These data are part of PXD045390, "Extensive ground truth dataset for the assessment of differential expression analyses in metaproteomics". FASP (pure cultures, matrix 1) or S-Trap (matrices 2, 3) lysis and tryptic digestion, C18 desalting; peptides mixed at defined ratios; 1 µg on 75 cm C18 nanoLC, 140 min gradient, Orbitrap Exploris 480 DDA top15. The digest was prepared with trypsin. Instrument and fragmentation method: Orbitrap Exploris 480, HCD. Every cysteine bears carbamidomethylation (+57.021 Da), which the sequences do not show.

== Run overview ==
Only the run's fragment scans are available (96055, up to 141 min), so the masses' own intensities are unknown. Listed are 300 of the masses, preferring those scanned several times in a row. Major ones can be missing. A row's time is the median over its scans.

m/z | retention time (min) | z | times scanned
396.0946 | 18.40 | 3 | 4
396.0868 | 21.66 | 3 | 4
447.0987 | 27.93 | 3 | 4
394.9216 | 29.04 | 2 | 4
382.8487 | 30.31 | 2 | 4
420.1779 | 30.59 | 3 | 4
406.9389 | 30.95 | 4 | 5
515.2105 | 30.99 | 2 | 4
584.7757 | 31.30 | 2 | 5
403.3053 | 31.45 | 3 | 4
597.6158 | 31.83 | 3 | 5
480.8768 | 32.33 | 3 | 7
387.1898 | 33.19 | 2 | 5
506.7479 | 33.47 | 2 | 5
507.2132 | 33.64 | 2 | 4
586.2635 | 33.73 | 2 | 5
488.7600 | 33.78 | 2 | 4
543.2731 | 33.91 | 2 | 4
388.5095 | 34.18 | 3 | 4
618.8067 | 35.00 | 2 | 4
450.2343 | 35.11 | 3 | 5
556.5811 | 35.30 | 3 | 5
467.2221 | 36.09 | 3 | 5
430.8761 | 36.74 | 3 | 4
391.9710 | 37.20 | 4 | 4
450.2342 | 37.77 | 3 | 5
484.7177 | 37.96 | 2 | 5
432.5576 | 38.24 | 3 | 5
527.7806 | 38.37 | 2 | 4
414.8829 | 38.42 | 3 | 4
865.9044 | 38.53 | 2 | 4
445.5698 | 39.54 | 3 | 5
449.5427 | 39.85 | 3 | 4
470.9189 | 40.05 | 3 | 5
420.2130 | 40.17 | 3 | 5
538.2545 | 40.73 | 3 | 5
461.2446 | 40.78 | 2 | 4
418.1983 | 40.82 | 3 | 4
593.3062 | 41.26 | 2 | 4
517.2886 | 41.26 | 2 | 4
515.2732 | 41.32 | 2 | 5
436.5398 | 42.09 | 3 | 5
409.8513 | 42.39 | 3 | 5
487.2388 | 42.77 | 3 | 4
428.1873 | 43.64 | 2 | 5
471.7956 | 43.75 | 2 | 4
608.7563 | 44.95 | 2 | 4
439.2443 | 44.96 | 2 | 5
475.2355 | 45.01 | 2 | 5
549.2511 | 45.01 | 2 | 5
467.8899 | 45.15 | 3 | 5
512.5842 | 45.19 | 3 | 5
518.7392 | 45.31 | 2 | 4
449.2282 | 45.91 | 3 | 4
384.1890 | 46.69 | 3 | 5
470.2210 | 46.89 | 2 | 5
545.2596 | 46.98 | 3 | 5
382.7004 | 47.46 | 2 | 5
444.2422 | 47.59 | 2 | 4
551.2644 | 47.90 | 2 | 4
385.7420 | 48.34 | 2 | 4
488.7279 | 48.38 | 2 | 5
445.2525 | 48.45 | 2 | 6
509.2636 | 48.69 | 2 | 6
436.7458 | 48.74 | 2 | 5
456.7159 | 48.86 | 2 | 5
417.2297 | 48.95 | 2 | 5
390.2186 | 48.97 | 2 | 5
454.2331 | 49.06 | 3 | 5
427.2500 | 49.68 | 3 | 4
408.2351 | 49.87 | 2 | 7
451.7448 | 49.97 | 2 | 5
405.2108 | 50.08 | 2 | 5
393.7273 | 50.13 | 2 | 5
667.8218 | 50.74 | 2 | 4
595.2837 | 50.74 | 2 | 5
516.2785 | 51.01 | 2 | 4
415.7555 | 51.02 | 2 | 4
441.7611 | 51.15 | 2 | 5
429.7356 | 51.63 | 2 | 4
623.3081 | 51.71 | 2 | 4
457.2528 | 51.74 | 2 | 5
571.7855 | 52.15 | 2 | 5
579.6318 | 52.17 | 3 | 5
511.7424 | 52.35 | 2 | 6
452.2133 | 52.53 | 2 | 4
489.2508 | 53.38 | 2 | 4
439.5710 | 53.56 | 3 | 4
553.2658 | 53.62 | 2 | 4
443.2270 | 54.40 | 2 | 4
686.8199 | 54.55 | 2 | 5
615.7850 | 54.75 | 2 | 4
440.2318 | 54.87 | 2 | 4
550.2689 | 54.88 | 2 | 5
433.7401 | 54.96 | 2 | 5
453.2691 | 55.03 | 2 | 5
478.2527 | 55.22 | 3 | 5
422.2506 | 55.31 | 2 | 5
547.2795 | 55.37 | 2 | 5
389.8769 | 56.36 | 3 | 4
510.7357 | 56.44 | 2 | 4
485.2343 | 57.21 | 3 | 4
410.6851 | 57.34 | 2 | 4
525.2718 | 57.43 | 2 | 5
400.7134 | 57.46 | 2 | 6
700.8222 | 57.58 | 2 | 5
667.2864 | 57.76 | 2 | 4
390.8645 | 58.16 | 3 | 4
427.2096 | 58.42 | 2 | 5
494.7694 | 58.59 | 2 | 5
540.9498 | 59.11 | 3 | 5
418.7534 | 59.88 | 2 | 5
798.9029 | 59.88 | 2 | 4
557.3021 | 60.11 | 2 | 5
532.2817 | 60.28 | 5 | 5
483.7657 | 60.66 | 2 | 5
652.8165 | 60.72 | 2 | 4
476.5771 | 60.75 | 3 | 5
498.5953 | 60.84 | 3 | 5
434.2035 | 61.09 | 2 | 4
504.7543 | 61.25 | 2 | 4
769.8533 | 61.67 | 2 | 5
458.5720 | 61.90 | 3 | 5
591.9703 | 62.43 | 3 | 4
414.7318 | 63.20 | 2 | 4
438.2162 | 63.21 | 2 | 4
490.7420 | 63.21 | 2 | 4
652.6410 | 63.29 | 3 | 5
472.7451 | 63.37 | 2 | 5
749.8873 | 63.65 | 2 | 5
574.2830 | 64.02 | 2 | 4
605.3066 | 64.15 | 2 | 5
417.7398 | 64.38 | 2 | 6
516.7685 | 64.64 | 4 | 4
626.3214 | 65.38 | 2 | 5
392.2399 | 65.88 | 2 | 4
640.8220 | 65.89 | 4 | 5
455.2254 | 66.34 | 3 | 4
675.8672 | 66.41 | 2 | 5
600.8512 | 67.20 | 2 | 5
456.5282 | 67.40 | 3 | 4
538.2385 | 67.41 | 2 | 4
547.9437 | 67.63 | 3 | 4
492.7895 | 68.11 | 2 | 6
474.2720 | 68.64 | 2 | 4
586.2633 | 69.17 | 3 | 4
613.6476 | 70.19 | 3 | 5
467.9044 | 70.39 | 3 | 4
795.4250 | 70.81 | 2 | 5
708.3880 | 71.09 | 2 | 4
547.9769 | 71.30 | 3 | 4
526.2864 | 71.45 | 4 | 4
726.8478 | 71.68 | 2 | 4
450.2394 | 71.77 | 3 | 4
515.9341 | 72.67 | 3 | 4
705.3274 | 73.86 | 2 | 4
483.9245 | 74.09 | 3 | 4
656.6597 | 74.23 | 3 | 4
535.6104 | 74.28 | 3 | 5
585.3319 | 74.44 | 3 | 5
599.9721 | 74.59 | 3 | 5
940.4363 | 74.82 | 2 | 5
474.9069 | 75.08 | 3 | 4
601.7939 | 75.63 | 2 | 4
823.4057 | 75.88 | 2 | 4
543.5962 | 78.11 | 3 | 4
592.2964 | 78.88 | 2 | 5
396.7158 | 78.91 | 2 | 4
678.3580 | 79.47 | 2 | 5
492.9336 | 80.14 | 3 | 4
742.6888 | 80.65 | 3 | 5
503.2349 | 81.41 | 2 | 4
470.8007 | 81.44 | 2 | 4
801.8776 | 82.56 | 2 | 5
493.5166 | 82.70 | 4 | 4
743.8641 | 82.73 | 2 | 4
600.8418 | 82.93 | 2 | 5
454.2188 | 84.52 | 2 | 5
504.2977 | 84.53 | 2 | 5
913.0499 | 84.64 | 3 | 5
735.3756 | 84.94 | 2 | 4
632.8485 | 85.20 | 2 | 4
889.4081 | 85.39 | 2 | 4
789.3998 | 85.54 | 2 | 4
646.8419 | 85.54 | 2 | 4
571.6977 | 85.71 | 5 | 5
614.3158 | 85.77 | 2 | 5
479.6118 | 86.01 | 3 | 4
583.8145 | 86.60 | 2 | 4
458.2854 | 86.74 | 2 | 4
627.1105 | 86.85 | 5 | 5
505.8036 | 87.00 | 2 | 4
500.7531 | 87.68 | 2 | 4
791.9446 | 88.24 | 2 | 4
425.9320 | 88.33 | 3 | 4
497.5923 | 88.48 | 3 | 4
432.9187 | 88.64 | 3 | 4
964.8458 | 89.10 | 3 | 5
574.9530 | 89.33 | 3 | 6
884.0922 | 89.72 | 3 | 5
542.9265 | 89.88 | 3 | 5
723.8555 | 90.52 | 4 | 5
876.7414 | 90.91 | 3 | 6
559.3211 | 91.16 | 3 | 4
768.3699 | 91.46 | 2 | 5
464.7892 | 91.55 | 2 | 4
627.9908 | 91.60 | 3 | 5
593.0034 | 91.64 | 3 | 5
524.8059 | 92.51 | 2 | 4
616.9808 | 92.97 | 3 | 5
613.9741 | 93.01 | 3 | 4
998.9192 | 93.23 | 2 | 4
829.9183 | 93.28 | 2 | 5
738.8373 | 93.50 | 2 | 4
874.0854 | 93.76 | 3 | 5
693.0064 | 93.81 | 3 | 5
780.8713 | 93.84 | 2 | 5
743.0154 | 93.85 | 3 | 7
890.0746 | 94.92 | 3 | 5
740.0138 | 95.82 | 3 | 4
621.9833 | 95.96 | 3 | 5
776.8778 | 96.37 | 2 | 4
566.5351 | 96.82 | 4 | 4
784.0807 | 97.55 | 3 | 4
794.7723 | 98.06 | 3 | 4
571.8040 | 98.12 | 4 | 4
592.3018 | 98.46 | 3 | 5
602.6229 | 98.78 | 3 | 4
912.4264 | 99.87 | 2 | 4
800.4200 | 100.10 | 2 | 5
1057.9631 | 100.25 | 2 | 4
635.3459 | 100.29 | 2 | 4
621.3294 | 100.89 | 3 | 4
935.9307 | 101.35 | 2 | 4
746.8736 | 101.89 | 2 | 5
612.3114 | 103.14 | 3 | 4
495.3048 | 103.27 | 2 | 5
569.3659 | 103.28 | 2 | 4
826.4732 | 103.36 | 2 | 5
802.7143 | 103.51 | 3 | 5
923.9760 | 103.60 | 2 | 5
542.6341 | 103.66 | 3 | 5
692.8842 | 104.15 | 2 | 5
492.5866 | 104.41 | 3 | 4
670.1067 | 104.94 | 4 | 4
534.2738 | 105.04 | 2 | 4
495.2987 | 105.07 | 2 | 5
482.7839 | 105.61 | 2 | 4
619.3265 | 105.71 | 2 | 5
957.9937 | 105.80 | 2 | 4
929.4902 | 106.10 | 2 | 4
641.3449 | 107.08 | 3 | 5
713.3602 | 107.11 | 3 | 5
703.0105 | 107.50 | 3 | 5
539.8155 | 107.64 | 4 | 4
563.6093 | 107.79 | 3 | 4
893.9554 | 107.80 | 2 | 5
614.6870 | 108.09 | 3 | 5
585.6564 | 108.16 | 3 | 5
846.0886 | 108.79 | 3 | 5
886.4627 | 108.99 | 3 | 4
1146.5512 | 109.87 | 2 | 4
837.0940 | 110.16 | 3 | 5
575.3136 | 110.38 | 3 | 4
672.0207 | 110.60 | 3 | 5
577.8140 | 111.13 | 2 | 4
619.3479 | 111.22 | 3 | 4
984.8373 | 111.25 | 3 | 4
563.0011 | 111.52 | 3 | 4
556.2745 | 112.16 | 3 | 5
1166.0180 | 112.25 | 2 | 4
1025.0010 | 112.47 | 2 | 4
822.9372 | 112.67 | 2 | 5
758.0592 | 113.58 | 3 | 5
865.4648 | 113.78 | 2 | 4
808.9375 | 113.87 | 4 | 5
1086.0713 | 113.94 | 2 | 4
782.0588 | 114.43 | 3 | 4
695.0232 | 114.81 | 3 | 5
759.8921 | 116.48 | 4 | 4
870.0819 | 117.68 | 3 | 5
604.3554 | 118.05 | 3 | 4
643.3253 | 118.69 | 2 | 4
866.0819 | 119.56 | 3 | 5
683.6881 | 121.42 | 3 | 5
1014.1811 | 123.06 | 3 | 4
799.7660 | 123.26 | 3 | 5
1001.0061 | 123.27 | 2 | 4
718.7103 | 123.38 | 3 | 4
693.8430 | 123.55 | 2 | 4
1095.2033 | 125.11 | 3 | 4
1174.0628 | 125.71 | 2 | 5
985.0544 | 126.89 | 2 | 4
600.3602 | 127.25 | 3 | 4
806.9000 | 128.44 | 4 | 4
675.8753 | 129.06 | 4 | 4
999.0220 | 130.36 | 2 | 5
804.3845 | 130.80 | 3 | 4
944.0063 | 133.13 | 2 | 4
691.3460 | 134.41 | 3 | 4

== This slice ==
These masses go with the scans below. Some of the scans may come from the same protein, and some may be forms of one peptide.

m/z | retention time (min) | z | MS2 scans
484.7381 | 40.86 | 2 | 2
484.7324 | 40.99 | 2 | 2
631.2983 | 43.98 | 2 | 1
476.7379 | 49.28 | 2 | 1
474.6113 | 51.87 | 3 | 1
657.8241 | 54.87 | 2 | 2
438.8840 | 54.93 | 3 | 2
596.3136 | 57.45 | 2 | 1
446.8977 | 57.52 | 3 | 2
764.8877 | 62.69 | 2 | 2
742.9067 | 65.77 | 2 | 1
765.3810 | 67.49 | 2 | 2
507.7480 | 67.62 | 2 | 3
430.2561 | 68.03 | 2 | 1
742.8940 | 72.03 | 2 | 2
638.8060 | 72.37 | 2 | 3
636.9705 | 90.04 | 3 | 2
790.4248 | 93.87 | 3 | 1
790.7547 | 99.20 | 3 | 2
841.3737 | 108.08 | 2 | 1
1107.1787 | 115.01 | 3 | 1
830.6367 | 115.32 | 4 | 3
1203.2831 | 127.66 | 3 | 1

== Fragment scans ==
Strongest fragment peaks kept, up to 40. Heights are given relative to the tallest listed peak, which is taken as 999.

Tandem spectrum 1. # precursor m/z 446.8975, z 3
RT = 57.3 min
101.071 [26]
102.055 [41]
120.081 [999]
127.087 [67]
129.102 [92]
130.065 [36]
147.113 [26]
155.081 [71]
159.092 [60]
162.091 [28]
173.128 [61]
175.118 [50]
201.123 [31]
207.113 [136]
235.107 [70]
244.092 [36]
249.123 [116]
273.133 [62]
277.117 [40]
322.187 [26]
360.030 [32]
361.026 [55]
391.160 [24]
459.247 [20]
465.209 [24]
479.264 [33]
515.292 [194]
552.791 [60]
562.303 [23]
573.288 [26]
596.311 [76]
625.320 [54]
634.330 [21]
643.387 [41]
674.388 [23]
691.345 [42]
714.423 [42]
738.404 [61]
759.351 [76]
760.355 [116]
Ranking:
1) FSFDQAKPVGSR, 99%
Source protein: 5'-nucleotidase (RL4075, Q1MBW9, Rhizobium johnstonii)
Peaks accounted for:
immonium Q	101.07
immonium F	120.08
y1	175.12
a2	207.11
b2	235.11
internal-DQ	244.09
y5	515.29
y10++	552.79
y11++	596.31
y6	643.39
y7	714.42
Further peaks fit a co-eluting peptide: FENWGENHFR/3 at m/z 445.87, with b2 277.12, y2 322.19, b3 391.16, y3 459.25, y4 573.29, y6 759.35

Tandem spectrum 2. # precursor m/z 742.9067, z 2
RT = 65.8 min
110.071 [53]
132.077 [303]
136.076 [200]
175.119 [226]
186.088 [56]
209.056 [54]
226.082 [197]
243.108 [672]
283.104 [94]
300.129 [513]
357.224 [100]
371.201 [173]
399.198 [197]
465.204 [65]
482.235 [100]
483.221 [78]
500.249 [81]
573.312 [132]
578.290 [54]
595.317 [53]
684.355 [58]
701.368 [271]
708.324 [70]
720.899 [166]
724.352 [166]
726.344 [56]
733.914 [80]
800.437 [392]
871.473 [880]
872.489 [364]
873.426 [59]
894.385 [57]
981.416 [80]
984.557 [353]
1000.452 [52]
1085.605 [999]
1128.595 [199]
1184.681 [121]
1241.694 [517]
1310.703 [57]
Ranking:
1) NQGVTIAVQNGGGLR via the M+1 peak, 99%
Source protein: 5'-nucleotidase (RL4075, Q1MBW9, Rhizobium johnstonii)
Peaks accounted for:
y1	175.12
internal-QG	186.09
b2-NH3	226.08
b2	243.11
b3-NH3	283.10
b3	300.13
a4	371.20
b4	399.20
b5-H2O	482.24
b5-NH3	483.22
b5	500.25
y6	573.31
b6-H2O	595.32
y7	701.37
y8	800.44
y9	871.47
y10	984.56
y11	1085.61
y12	1184.68
y13	1241.69

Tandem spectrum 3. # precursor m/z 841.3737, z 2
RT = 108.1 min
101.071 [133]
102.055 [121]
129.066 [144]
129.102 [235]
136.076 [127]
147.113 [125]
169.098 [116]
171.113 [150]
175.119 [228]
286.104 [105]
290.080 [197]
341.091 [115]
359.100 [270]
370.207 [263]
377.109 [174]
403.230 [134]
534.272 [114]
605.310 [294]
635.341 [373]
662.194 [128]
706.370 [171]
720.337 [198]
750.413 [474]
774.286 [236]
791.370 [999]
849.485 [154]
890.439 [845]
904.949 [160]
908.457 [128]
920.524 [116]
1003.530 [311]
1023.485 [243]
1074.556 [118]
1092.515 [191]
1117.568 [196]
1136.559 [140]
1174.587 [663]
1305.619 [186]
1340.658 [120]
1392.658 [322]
Ranking:
1) ECSMGNLVADAMLDR, 99%
Source protein: 5'-nucleotidase (RL4075, Q1MBW9, Rhizobium johnstonii)
Peaks accounted for:
a1	102.06
internal-VA	171.11
y1	175.12
b2	290.08
b3-H2O	359.10
b3	377.11
y3	403.23
y4	534.27
y5	605.31
b6-NH3	662.19
y6	720.34
b7-H2O	774.29
y7	791.37
y8	890.44
y9	1003.53
y10	1117.57
y11	1174.59
y12	1305.62
y13	1392.66

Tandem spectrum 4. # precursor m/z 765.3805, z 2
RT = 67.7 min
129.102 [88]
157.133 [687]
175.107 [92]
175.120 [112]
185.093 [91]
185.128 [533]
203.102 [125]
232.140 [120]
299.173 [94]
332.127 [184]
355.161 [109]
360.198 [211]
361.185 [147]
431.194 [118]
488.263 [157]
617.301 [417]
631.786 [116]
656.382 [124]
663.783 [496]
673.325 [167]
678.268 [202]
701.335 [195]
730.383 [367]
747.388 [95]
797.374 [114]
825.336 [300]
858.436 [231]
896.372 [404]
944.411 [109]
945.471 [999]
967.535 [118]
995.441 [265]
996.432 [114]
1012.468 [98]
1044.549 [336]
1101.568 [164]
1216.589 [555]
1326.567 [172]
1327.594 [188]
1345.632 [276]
Ranking:
1) ALEN(deam)GVSQIEQGAGR, 99%
Source protein: 5'-nucleotidase (RL4075, Q1MBW9, Rhizobium johnstonii)
Peaks accounted for:
a2	157.13
y1	175.12
b2	185.13
y2	232.14
y4	360.20
y5	488.26
y6	617.30
y13++	673.33
y7	730.38
y8	858.44
y9	945.47
y10	1044.55
y11	1101.57
y12	1216.59
y13	1345.63

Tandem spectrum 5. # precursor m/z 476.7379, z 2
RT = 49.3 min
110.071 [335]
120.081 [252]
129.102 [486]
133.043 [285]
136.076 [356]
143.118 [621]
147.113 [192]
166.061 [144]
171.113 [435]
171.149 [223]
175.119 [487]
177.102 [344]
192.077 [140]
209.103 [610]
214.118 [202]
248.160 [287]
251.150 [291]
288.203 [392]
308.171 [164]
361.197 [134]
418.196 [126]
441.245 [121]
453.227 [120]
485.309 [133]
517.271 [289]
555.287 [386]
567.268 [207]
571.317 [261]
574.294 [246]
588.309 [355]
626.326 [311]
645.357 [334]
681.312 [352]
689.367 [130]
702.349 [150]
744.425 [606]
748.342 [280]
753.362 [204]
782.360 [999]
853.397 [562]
Ranking:
1) VATNNFMR, 99%
Source protein: 5'-nucleotidase (RL4075, Q1MBW9, Rhizobium johnstonii)
Peaks accounted for:
immonium F	120.08
a2	143.12
b2	171.11
y1	175.12
y7-H2O++	418.20
y3	453.23
y4	567.27
y5	681.31
y6	782.36
y7	853.40

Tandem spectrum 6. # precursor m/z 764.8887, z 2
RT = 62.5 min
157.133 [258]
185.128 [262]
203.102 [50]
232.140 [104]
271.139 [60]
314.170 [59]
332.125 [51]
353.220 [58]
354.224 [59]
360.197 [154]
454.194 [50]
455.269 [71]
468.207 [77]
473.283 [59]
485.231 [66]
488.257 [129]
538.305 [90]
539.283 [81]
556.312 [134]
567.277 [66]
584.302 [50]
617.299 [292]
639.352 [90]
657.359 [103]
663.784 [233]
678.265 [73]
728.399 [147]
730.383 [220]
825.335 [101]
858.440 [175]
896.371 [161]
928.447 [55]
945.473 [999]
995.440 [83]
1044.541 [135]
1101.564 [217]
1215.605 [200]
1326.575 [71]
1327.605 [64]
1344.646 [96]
Against scan 4, this peptide measures about 0.98 Da lighter. The peaks in common include scan 4's y4, y5, y6, y7, y8, y9, y10 and y11. Moved by the same mass: that scan's y12 to 1215.61, y13 to 1344.65.
Ranking:
1) ALENGVSQIEQGAGR, 99%
Source protein: 5'-nucleotidase (RL4075, Q1MBW9, Rhizobium johnstonii)
Peaks accounted for:
a2	157.13
b2	185.13
y2	232.14
internal-NGV	271.14
b3	314.17
y4	360.20
b5-NH3	468.21
b5	485.23
y5	488.26
b6-NH3	567.28
b6	584.30
y6	617.30
y7	730.38
y8	858.44
y9-NH3	928.45
y9	945.47
y10	1044.54
y11	1101.56
y12	1215.61
y13	1344.65
Further peaks fit a co-eluting peptide: TTPSM(ox)VAFSDDGER/2 at m/z 764.83, with b2 203.10, y6 678.27, y7 825.34, y8 896.37, y9 995.44

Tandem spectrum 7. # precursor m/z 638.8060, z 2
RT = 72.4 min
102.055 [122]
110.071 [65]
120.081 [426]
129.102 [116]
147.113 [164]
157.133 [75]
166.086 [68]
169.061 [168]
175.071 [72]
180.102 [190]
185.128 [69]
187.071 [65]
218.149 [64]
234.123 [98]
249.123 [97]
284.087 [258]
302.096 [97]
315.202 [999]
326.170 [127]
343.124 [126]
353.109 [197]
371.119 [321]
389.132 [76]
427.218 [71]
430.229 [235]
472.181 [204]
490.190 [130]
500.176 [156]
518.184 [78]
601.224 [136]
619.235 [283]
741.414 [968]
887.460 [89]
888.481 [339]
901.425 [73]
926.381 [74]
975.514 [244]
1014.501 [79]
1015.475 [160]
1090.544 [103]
Ranking:
1) EGDSFTPIDPAK, 99%
Source protein: 5'-nucleotidase (RL4075, Q1MBW9, Rhizobium johnstonii)
Peaks accounted for:
a1	102.06
immonium F	120.08
y1-H2O	129.10
y1	147.11
b2-H2O	169.06
b2	187.07
y2	218.15
internal-FT	249.12
b3-H2O	284.09
b3	302.10
y3	315.20
internal-PID	326.17
b4-H2O	371.12
b4	389.13
internal-TPID	427.22
y4	430.23
b5-H2O	518.18
b6-H2O	619.24
y7	741.41
y8	888.48
y9	975.51
y10	1090.54

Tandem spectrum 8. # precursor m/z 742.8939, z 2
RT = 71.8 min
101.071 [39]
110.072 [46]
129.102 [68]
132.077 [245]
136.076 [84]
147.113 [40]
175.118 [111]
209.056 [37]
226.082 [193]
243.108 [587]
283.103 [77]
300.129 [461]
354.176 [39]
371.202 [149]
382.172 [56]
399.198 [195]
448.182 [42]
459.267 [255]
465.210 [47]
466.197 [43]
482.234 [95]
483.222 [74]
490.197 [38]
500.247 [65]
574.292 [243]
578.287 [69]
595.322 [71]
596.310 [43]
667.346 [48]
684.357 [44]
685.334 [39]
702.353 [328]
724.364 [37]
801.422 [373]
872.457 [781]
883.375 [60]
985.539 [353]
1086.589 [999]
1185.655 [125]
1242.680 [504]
Ranking:
1) NQGVTIAVQN(deam)GGGLR, 99%
Source protein: 5'-nucleotidase (RL4075, Q1MBW9, Rhizobium johnstonii)
Peaks accounted for:
immonium Q	101.07
y1	175.12
b2-NH3	226.08
b2	243.11
b3-NH3	283.10
b3	300.13
a4	371.20
b4-NH3	382.17
b4	399.20
y5	459.27
b5-H2O	482.23
b5-NH3	483.22
b5	500.25
y6	574.29
b6-H2O	595.32
b7-NH3	667.35
y7	702.35
y8	801.42
y9	872.46
y10	985.54
y11	1086.59
y12	1185.66
y13	1242.68

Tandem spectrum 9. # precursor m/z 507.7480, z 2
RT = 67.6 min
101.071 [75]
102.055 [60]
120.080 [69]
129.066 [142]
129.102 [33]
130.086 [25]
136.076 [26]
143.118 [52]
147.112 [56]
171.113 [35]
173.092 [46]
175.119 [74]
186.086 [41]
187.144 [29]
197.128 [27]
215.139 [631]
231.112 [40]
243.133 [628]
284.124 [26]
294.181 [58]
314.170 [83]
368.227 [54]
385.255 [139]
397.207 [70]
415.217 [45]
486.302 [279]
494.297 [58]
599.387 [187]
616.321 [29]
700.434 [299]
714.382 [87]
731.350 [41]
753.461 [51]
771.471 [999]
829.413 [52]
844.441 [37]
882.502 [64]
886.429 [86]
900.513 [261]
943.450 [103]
Ranking:
1) AGGDGYSIFK, 99%
Source protein: 5'-nucleotidase (RL4075, Q1MBW9, Rhizobium johnstonii)
Peaks accounted for:
a2	101.07
immonium F	120.08
b2	129.07
y1-H2O	129.10
y1-NH3	130.09
immonium Y	136.08
y1	147.11
b3	186.09
y2	294.18
y4	494.30
y6	714.38
y7	829.41
y8	886.43
y9	943.45
Further peaks fit a co-eluting peptide: IEATITPIR/2 at m/z 507.30, with y1 175.12, b2 243.13, b3 314.17, y3 385.26, b4 415.22, y4 486.30, y5 599.39, y6 700.43, y7 771.47, y8 900.51

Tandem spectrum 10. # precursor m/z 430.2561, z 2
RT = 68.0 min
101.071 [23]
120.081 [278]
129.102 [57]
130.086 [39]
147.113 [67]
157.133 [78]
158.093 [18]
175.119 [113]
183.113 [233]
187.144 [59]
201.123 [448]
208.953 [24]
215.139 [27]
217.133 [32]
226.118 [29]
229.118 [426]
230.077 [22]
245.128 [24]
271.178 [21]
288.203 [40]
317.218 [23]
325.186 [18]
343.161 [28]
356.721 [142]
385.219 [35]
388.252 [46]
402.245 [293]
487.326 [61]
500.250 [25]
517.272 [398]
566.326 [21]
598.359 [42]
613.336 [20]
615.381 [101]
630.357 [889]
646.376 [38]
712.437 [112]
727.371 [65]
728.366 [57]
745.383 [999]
Ranking:
1) FPQVAGLK, 99%
Source protein: 5'-nucleotidase (RL4075, Q1MBW9, Rhizobium johnstonii)
Peaks accounted for:
immonium Q	101.07
immonium F	120.08
y1-H2O	129.10
y1-NH3	130.09
y1	147.11
a2	217.13
b2	245.13
y3	317.22
y7++	356.72
y4	388.25
y5	487.33
y6-NH3	598.36
y6	615.38
y7	712.44

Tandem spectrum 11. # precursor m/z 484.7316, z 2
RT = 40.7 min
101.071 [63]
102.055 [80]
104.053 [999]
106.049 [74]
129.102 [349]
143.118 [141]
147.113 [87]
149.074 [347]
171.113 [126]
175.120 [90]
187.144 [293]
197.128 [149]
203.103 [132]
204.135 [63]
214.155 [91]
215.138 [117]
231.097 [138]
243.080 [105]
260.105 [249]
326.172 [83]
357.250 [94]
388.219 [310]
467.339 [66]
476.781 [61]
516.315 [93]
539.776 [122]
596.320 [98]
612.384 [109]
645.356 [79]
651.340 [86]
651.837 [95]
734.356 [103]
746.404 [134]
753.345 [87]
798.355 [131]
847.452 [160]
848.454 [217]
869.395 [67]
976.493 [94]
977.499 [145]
Compared with scan 5, the neutral mass is about 15.99 Da heavier. Recurring here: that scan's b2 and y1. Shifted by that mass: scan 5's y6 to 798.36, y7 to 869.40.
Ranking:
1) VATNNFM(ox)R, 90%
Source protein: 5'-nucleotidase (RL4075, Q1MBW9, Rhizobium johnstonii)
Peaks accounted for:
immonium M	104.05
a2	143.12
b2	171.11
y1	175.12
y6-CH4SO	734.36
y6	798.36
y7	869.40
Further peaks fit a co-eluting peptide: MQLTETTEKPSGK/3 at m/z 483.91, with y1 147.11, y2 204.14, b2 260.11, y4 388.22, y5 516.32, y6 645.36, y7 746.40, y8 847.45, y9 976.49

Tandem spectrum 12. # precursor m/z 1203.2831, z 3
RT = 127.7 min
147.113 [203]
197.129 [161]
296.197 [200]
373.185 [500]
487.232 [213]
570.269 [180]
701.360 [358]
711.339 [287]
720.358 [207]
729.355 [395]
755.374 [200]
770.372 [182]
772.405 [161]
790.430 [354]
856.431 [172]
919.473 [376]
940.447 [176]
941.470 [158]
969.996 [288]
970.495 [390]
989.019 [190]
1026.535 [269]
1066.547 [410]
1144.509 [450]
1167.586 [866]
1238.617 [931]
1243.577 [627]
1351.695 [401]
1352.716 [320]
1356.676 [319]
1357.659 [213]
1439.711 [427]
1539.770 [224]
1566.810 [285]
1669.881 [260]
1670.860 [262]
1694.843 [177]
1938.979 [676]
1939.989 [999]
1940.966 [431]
Ranking:
1) ASIDGGEVTQGEVITVLPFQNTLATFETTGADVVK, 90%
Source protein: 5'-nucleotidase (RL4075, Q1MBW9, Rhizobium johnstonii)
Peaks accounted for:
y1	147.11
internal-PFQ	373.19
internal-PFQN	487.23
internal-PFQNTL	701.36
b8-H2O	711.34
y8	790.43
y9	919.47
b10-H2O	940.45
y18++	970.00
y18++ 13C	970.50
y19++	1026.54
y10	1066.55
b12	1144.51
y11	1167.59
y12	1238.62
b13	1243.58
y13	1351.70
b14	1356.68
b15-H2O	1439.71
b16-NH3	1539.77
y15	1566.81
b17	1669.88
y16	1694.84
y18	1938.98
y18 13C	1939.99

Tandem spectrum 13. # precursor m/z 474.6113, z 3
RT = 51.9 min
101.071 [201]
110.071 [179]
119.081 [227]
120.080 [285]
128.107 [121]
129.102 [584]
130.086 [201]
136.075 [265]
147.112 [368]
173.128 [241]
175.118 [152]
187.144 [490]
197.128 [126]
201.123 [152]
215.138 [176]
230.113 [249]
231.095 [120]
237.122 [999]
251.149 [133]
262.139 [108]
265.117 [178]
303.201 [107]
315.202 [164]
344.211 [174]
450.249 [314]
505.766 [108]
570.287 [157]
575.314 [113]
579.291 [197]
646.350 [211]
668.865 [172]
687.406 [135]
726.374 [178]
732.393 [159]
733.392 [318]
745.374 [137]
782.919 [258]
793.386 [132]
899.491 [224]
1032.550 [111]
Ranking:
1) HLTVGKEIEVPAK via the M+1 peak, 50%
Source protein: 5'-nucleotidase (RL4075, Q1MBW9, Rhizobium johnstonii), if the peptide is right
Peaks accounted for:
immonium H	110.07
y1-H2O	129.10
y1-NH3	130.09
y1	147.11
y2-NH3	201.12
b2	251.15
y3	315.20

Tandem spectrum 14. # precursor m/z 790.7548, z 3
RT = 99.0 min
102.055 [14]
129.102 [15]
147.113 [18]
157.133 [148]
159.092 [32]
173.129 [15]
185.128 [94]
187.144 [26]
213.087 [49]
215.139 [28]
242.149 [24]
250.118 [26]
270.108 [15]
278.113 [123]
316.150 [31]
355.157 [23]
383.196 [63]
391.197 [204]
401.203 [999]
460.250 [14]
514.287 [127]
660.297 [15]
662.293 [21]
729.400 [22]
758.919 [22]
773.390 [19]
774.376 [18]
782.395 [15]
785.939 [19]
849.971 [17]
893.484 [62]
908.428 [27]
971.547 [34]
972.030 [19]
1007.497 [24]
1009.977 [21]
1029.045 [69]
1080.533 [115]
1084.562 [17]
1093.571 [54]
Ranking:
1) ALEN(deam)GVSQIEQGAGRFPQVAGLK, 90%
Source protein: 5'-nucleotidase (RL4075, Q1MBW9, Rhizobium johnstonii)
Peaks accounted for:
immonium E	102.06
y1-H2O	129.10
y1	147.11
a2	157.13
b2	185.13
internal-AGL	242.15
y14++	729.40
y15++	785.94
y16++	849.97
y17++	893.48
y20++	1029.05
y21-H2O++	1084.56
y21++	1093.57

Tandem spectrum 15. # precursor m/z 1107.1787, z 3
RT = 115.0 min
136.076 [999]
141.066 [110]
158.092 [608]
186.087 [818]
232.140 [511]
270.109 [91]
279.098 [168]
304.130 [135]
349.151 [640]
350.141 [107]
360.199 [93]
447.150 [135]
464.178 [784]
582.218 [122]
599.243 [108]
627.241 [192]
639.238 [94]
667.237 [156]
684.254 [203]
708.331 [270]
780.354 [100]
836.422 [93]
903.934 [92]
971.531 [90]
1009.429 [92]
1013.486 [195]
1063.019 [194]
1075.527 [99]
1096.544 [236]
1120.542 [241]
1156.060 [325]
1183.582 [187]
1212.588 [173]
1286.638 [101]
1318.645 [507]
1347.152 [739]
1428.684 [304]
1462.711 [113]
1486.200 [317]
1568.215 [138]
Ranking:
1) NAYDYGPDLADVTAEYVAAHSPYKPYTDGR, 99%
Source protein: 5'-nucleotidase (RL4075, Q1MBW9, Rhizobium johnstonii)
Peaks accounted for:
immonium Y	136.08
a2	158.09
b2	186.09
y2	232.14
internal-GPD	270.11
internal-YD	279.10
b3	349.15
b4-NH3	447.15
b4	464.18
a5	599.24
b5	627.24
b6-NH3	667.24
b6	684.25
y6	708.33
y7	836.42
b9	1009.43
y18++	1013.49
y19++	1063.02
y9	1096.54
y20++	1120.54
y21++	1156.06
y10	1183.58
y22++	1212.59
y24++	1318.65
y25++	1347.15
y26++	1428.68
y13	1462.71
y27++	1486.20

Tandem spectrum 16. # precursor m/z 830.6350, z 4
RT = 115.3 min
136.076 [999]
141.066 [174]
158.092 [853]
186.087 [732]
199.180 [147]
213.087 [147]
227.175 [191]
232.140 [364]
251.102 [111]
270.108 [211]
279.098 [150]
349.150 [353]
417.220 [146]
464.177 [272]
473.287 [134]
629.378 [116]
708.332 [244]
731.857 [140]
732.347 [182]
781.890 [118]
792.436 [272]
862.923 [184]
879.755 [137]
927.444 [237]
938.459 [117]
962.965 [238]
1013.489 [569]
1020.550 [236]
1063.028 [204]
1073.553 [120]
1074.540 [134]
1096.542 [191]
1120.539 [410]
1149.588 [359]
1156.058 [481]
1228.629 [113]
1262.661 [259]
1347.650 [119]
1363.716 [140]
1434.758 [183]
The same neutral mass as scan 15, in a different charge state and at about the same time. Shared peaks include scan 15's b4, y2, y6, y9, y18++, y19++, y20++ and y21++.
Ranking:
1) NAYDYGPDLADVTAEYVAAHSPYKPYTDGR, 90%
Source protein: 5'-nucleotidase (RL4075, Q1MBW9, Rhizobium johnstonii)
Peaks accounted for:
immonium Y	136.08
a2	158.09
b2	186.09
internal-PD	213.09
y2	232.14
internal-YD-CO	251.10
internal-GPD	270.11
internal-YD	279.10
b3	349.15
b4	464.18
y6	708.33
y13++	731.86
y15++	862.92
y16++	927.44
y17++	962.97
y18++	1013.49
y19++	1063.03
y9	1096.54
y20++	1120.54
y21++	1156.06
Further peaks fit a co-eluting peptide: ILATLEDIYLVQNR/2 at m/z 830.97, with b2 227.18, y3 417.22, y6 792.44, y8 1020.55, y9 1149.59, y11 1363.72, y12 1434.76

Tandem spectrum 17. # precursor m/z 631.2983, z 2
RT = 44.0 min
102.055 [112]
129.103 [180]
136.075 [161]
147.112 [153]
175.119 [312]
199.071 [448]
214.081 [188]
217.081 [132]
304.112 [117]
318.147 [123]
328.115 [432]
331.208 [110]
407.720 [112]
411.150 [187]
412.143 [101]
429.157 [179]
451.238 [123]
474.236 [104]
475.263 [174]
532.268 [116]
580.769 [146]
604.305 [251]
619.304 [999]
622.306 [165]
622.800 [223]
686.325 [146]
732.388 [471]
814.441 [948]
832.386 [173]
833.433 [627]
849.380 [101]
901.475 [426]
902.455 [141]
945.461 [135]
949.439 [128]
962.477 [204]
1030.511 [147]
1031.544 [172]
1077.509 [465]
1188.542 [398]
Ranking:
1) GSSESPIEGDRK, 90%
Source protein: 5'-nucleotidase (RL4075, Q1MBW9, Rhizobium johnstonii)
Peaks accounted for:
immonium E	102.06
y1-H2O	129.10
y1	147.11
b3-H2O	214.08
internal-SSE	304.11
y7++	407.72
y8++	451.24
y4	475.26
y5	604.31
parent-H2O++	622.31
parent-NH3++	622.80
y7	814.44
y8	901.48
y9	1030.51

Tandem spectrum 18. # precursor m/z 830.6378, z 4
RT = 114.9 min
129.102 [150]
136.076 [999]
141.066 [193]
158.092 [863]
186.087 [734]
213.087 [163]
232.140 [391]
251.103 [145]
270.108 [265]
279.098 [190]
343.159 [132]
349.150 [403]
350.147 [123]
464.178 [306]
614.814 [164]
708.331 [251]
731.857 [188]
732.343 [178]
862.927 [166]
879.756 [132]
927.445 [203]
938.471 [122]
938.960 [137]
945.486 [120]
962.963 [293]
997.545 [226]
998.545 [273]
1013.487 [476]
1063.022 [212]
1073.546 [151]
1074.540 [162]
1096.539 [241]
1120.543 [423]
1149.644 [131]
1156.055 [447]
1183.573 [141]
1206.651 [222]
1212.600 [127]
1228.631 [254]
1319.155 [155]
The same neutral mass as scan 15, in a different charge state and at about the same time. The peaks in common include that scan's y6, y9, y10, y18++, y19++, y20++, y21++ and y22++.
Ranking:
1) NAYDYGPDLADVTAEYVAAHSPYKPYTDGR, 99%
Source protein: 5'-nucleotidase (RL4075, Q1MBW9, Rhizobium johnstonii)
Peaks accounted for:
immonium Y	136.08
a2	158.09
b2	186.09
internal-PD	213.09
y2	232.14
internal-YD-CO	251.10
internal-GPD	270.11
internal-YD	279.10
b3	349.15
b4	464.18
y6	708.33
y13++	731.86
y15++	862.93
y16++	927.45
y17++	962.96
y18++	1013.49
y19++	1063.02
y9	1096.54
y20++	1120.54
y21++	1156.06
y10	1183.57
y22++	1212.60

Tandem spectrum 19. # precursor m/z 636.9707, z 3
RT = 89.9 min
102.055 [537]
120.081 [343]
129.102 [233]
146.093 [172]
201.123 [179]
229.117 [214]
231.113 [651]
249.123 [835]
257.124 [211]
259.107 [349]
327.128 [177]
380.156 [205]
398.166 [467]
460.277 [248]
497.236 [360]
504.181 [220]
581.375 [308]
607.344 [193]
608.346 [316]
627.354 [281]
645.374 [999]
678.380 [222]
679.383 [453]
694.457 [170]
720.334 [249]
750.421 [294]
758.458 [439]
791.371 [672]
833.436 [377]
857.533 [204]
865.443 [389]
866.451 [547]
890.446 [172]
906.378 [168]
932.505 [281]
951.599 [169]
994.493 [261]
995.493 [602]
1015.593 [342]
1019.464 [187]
Compared with scan 3, this peptide measures about 227.16 Da heavier. The peaks in common include scan 3's y6, y7 and y8.
Ranking:
1) VKECSMGNLVADAMLDR, 90%
Source protein: 5'-nucleotidase (RL4075, Q1MBW9, Rhizobium johnstonii)
Peaks accounted for:
immonium E	102.06
y6	720.33
y7	791.37
y8	890.45
b8	906.38
b9	1019.46
Further peaks fit a co-eluting peptide: QQSAVIPLLM(ox)R/2 at m/z 636.36, with b2 257.12, y5 645.37, y6 758.46, y7 857.53, y9 1015.59

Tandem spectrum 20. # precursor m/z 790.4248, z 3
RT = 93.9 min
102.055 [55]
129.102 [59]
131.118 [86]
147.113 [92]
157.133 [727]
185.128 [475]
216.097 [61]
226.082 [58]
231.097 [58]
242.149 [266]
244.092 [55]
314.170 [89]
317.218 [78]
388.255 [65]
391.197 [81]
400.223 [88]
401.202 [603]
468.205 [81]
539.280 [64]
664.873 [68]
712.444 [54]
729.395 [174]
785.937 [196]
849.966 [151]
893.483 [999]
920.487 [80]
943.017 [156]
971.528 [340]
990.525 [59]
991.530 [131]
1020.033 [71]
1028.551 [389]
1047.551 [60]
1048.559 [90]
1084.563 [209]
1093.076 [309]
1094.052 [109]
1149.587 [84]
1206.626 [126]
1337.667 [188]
Against scan 14, this peptide measures about 0.99 Da lighter. Shared peaks include scan 14's b2, y1, y14++, y15++, y16++ and y17++. Moved by the same mass, divided by the ion's charge: that scan's y20++ to 1028.55, y21++ to 1093.08.
Ranking:
1) ALENGVSQIEQGAGRFPQVAGLK, 99%
Source protein: 5'-nucleotidase (RL4075, Q1MBW9, Rhizobium johnstonii)
Peaks accounted for:
immonium E	102.06
y1-H2O	129.10
y1	147.11
a2	157.13
b2	185.13
internal-SQ	216.10
internal-EN-H2O	226.08
internal-QI	242.15
internal-EN	244.09
b3	314.17
y3	317.22
y4	388.26
b5-NH3	468.21
y13++	664.87
y14++	729.40
y15++	785.94
y16++	849.97
y17++	893.48
y18++	943.02
y19++	971.53
y20-NH3++	1020.03
y20++	1028.55
y21-NH3++	1084.56
y21++	1093.08

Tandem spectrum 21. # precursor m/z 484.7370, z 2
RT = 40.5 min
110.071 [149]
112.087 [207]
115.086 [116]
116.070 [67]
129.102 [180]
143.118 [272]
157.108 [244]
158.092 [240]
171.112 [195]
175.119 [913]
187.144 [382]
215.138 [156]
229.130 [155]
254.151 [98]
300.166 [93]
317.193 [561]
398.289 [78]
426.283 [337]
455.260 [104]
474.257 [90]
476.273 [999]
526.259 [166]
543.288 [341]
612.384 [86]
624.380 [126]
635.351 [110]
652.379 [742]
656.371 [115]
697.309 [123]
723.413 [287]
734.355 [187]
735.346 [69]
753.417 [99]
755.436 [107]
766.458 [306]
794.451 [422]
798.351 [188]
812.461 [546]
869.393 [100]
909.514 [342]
The same precursor as scan 11 and at about the same time. Recurring here: that scan's b2, y1, y6 and y7.
Ranking:
1) VATNNFM(ox)R, 99%
Source protein: 5'-nucleotidase (RL4075, Q1MBW9, Rhizobium johnstonii)
Peaks accounted for:
immonium R-NH3	112.09
a2	143.12
y1-H2O	157.11
y1-NH3	158.09
b2	171.11
y1	175.12
b3-H2O	254.15
y5	697.31
y6-CH4SO	734.36
y6	798.35
y7	869.39
Further peaks fit a co-eluting peptide: RGVIPEAAR/2 at m/z 484.79, with y3 317.19, b4 426.28, y5 543.29, b6 652.38, y6 656.37, b7 723.41, y7 755.44, b8 794.45, y8 812.46

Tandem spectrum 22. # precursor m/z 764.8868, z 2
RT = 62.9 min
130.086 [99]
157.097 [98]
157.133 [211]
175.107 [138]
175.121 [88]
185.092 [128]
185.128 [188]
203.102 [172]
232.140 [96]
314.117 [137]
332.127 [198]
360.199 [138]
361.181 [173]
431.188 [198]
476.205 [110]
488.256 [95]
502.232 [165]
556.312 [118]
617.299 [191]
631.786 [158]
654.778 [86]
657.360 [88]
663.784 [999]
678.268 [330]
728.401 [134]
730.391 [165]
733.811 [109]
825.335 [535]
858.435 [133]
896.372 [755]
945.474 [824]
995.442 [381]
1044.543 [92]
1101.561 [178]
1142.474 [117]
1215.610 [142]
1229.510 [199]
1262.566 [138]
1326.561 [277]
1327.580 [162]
The same precursor as scan 6 and at about the same time. The peaks in common include that scan's y5, y6, y7, y8, y9, y10, y11 and y12.
Ranking:
1) ALENGVSQIEQGAGR, 99%
Source protein: 5'-nucleotidase (RL4075, Q1MBW9, Rhizobium johnstonii)
Peaks accounted for:
a2	157.13
y1	175.12
b2	185.13
y2	232.14
y4	360.20
y5	488.26
y6	617.30
y7	730.39
y8	858.44
y9	945.47
y10	1044.54
y11	1101.56
y12	1215.61
Further peaks fit a co-eluting peptide: TTPSM(ox)VAFSDDGER/2 at m/z 764.83, with b2 203.10, y3 361.18, y6 678.27, y7 825.34, y8 896.37, y9 995.44, y10 1142.47, y11 1229.51, y12 1326.56

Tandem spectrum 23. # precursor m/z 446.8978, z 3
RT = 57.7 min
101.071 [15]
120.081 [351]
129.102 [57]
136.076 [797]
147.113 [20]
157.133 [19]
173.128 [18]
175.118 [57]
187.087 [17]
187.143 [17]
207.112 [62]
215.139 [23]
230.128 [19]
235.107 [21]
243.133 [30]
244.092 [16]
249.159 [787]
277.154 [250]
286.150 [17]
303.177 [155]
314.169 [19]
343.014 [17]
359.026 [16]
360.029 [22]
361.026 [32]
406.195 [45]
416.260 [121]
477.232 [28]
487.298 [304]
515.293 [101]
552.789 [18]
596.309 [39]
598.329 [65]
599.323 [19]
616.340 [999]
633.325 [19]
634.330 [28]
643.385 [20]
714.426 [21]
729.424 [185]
Same precursor as scan 1 and at about the same time. Recurring here: scan 1's b2, y1, y5, y6, y7, y10++ and y11++.
Ranking:
1) FSFDQAKPVGSR, 90%
Source protein: 5'-nucleotidase (RL4075, Q1MBW9, Rhizobium johnstonii)
Peaks accounted for:
immonium Q	101.07
immonium F	120.08
y1	175.12
a2	207.11
b2	235.11
y5	515.29
y10++	552.79
y11++	596.31
y6	643.39
y7	714.43
Further peaks fit a co-eluting peptide: YLEAIGAR/2 at m/z 446.75, with b2 277.15, y3 303.18, b3 406.20, y4 416.26, b4 477.23, y5 487.30, y6 616.34, y7 729.42

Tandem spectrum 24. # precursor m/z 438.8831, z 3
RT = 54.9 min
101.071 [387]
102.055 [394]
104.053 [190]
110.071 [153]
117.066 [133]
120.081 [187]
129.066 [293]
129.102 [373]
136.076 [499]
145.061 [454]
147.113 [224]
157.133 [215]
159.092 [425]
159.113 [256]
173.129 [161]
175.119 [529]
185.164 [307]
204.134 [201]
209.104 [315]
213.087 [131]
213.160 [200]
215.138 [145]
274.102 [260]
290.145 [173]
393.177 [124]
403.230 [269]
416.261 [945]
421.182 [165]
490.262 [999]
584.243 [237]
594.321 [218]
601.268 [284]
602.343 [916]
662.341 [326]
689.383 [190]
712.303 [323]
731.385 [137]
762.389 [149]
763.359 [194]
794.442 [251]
Relative to scan 9, the neutral mass is about 300.15 Da heavier. Shared peaks include scan 9's b2 and y1. Shifted by that mass: that scan's y2 to 594.32 (y5 here), y4 to 794.44 (y7 here).
Ranking:
1) AGGDGYSIFKDGK, 90%
Source protein: 5'-nucleotidase (RL4075, Q1MBW9, Rhizobium johnstonii)
Peaks accounted for:
a2	101.07
immonium F	120.08
b2	129.07
y1-H2O	129.10
immonium Y	136.08
y1	147.11
y2	204.13
y5	594.32
y7	794.44
Further peaks fit a co-eluting peptide: AHPDYQLSIDR/3 at m/z 438.89, with y1 175.12, b2 209.10, y2 290.15, y3 403.23, b4 421.18, y4 490.26, b5 584.24, b6 712.30

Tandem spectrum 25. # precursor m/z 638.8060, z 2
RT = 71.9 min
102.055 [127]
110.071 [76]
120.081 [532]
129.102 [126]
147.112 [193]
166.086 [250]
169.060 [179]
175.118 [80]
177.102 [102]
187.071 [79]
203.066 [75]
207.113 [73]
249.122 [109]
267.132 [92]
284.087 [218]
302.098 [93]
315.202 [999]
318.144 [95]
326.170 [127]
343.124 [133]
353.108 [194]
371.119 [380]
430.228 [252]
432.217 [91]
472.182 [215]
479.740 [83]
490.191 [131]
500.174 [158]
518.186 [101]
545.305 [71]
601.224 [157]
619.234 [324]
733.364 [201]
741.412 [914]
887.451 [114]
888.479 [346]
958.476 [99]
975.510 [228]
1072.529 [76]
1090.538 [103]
The same precursor as scan 7 and at about the same time. The peaks in common include scan 7's b3, y1, y3, y4, y7, y8, y9 and y10.
Ranking:
1) EGDSFTPIDPAK, 99%
Source protein: 5'-nucleotidase (RL4075, Q1MBW9, Rhizobium johnstonii)
Peaks accounted for:
a1	102.06
immonium F	120.08
y1-H2O	129.10
y1	147.11
b2-H2O	169.06
b2	187.07
internal-DS	203.07
internal-FT	249.12
b3-H2O	284.09
b3	302.10
y3	315.20
internal-PID	326.17
b4-H2O	371.12
y4	430.23
b5-H2O	518.19
b6-H2O	619.23
y7	741.41
y8	888.48
y9-NH3	958.48
y9	975.51
y10-H2O	1072.53
y10	1090.54

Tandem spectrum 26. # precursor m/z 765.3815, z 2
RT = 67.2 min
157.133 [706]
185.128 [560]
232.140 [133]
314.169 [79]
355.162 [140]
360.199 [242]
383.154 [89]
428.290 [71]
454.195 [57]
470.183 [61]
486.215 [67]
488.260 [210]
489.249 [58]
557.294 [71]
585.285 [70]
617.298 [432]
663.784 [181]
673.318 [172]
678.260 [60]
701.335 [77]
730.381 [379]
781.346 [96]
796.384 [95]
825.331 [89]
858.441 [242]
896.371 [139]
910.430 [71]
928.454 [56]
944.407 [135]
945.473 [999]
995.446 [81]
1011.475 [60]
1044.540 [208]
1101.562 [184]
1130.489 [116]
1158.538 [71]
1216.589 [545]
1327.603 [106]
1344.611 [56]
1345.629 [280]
The same precursor as scan 4 and at about the same time. The peaks in common include scan 4's y7, y8, y9, y10, y11, y12, y13 and y13++.
Ranking:
1) ALEN(deam)GVSQIEQGAGR, 99%
Source protein: 5'-nucleotidase (RL4075, Q1MBW9, Rhizobium johnstonii)
Peaks accounted for:
a2	157.13
b2	185.13
y2	232.14
b3	314.17
y4	360.20
b5	486.22
y5	488.26
a6	557.29
b6	585.29
y6	617.30
y13++	673.32
y7	730.38
y8	858.44
y9-NH3	928.45
y9	945.47
y10	1044.54
y11	1101.56
y12	1216.59
y13	1345.63

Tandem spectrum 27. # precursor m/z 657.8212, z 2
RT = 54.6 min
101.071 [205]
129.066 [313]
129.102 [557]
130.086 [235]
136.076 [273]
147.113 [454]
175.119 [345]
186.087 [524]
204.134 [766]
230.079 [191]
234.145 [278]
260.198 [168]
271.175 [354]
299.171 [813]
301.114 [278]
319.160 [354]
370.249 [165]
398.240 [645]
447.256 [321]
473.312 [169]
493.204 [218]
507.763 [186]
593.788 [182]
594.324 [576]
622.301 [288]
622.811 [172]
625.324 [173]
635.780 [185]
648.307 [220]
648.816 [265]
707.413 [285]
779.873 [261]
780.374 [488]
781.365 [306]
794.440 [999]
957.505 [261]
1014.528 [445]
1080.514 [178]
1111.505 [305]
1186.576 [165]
The same neutral mass as scan 24, in a different charge state and at about the same time. Shared peaks include that scan's b2, y1, y2, y5 and y7.
Ranking:
1) AGGDGYSIFKDGK, 99%
Source protein: 5'-nucleotidase (RL4075, Q1MBW9, Rhizobium johnstonii)
Peaks accounted for:
a2	101.07
b2	129.07
y1-H2O	129.10
y1-NH3	130.09
immonium Y	136.08
y1	147.11
b3	186.09
y2	204.13
internal-GGD	230.08
b4	301.11
y3	319.16
y4	447.26
y9++	507.76
y11++	593.79
y5	594.32
y12++	622.30
parent-H2O++	648.82
y6	707.41
y7	794.44
y8	957.51
y9	1014.53
b11	1111.51
y11	1186.58

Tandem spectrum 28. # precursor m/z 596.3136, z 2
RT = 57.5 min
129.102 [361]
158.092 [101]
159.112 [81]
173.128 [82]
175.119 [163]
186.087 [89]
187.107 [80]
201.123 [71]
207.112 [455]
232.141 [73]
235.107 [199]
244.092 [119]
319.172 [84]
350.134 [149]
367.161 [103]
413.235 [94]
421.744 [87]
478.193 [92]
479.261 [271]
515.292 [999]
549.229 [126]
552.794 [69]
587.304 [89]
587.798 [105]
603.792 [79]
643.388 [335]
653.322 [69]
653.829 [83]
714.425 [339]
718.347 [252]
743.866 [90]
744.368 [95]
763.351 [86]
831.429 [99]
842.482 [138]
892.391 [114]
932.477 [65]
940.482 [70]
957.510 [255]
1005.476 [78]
Compared with scan 1, the neutral mass is about 147.06 Da lighter. The peaks in common include that scan's y1, y5, y6, y7 and y10++.
Ranking:
1) SFDQAKPVGSR, 99%
Source protein: 5'-nucleotidase (RL4075, Q1MBW9, Rhizobium johnstonii)
Peaks accounted for:
y1-NH3	158.09
y1	175.12
a2	207.11
b2	235.11
internal-DQ	244.09
y3	319.17
b3	350.13
y8-NH3++	413.24
y8++	421.74
b4	478.19
y9++	479.26
y5	515.29
b5	549.23
y10++	552.79
parent-H2O++	587.30
parent-NH3++	587.80
y6	643.39
y7	714.43
y8	842.48
y9-NH3	940.48
y9	957.51

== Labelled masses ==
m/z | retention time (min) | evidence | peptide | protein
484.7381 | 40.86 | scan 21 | VATNNFM(ox)R | 5'-nucleotidase (Q1MBW9)
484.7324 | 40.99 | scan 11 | VATNNFM(ox)R | 5'-nucleotidase (Q1MBW9)
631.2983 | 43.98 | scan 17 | GSSESPIEGDRK | 5'-nucleotidase (Q1MBW9)
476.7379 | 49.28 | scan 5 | VATNNFMR | 5'-nucleotidase (Q1MBW9)
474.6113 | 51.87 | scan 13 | HLTVGKEIEVPAK via the M+1 peak (only a guess) | 5'-nucleotidase (Q1MBW9), if the peptide is right
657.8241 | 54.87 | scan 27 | AGGDGYSIFKDGK | 5'-nucleotidase (Q1MBW9)
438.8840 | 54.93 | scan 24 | AGGDGYSIFKDGK | 5'-nucleotidase (Q1MBW9)
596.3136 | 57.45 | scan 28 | SFDQAKPVGSR | 5'-nucleotidase (Q1MBW9)
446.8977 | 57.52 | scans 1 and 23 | FSFDQAKPVGSR | 5'-nucleotidase (Q1MBW9)
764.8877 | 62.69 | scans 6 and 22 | ALENGVSQIEQGAGR | 5'-nucleotidase (Q1MBW9)
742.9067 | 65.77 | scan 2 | NQGVTIAVQNGGGLR via the M+1 peak | 5'-nucleotidase (Q1MBW9)
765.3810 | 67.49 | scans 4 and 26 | ALEN(deam)GVSQIEQGAGR | 5'-nucleotidase (Q1MBW9)
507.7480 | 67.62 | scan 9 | AGGDGYSIFK | 5'-nucleotidase (Q1MBW9)
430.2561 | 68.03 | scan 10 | FPQVAGLK | 5'-nucleotidase (Q1MBW9)
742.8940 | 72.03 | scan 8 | NQGVTIAVQN(deam)GGGLR | 5'-nucleotidase (Q1MBW9)
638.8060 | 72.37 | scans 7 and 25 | EGDSFTPIDPAK | 5'-nucleotidase (Q1MBW9)
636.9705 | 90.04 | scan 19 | VKECSMGNLVADAMLDR | 5'-nucleotidase (Q1MBW9)
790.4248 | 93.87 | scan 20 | ALENGVSQIEQGAGRFPQVAGLK | 5'-nucleotidase (Q1MBW9)
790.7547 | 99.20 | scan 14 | ALEN(deam)GVSQIEQGAGRFPQVAGLK | 5'-nucleotidase (Q1MBW9)
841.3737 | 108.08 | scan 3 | ECSMGNLVADAMLDR | 5'-nucleotidase (Q1MBW9)
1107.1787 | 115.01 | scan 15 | NAYDYGPDLADVTAEYVAAHSPYKPYTDGR | 5'-nucleotidase (Q1MBW9)
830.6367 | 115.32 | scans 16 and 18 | NAYDYGPDLADVTAEYVAAHSPYKPYTDGR | 5'-nucleotidase (Q1MBW9)
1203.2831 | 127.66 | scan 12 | ASIDGGEVTQGEVITVLPFQNTLATFETTGADVVK | 5'-nucleotidase (Q1MBW9)

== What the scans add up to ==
- Scans 1, 2, 3, 4, 5, 6, 7, 8, 9, 10, 11, 12, 14, 15, 16, 17, 18, 19, 20, 21, 22, 23, 24, 25, 26, 27 and 28: 15 peptides of 5'-nucleotidase (RL4075, Q1MBW9, Rhizobium johnstonii). These scans cover residues 338-349, 353-369, 372-456, 464-475 and 479-529 of its 653 residues. Scan 13 may belong here too.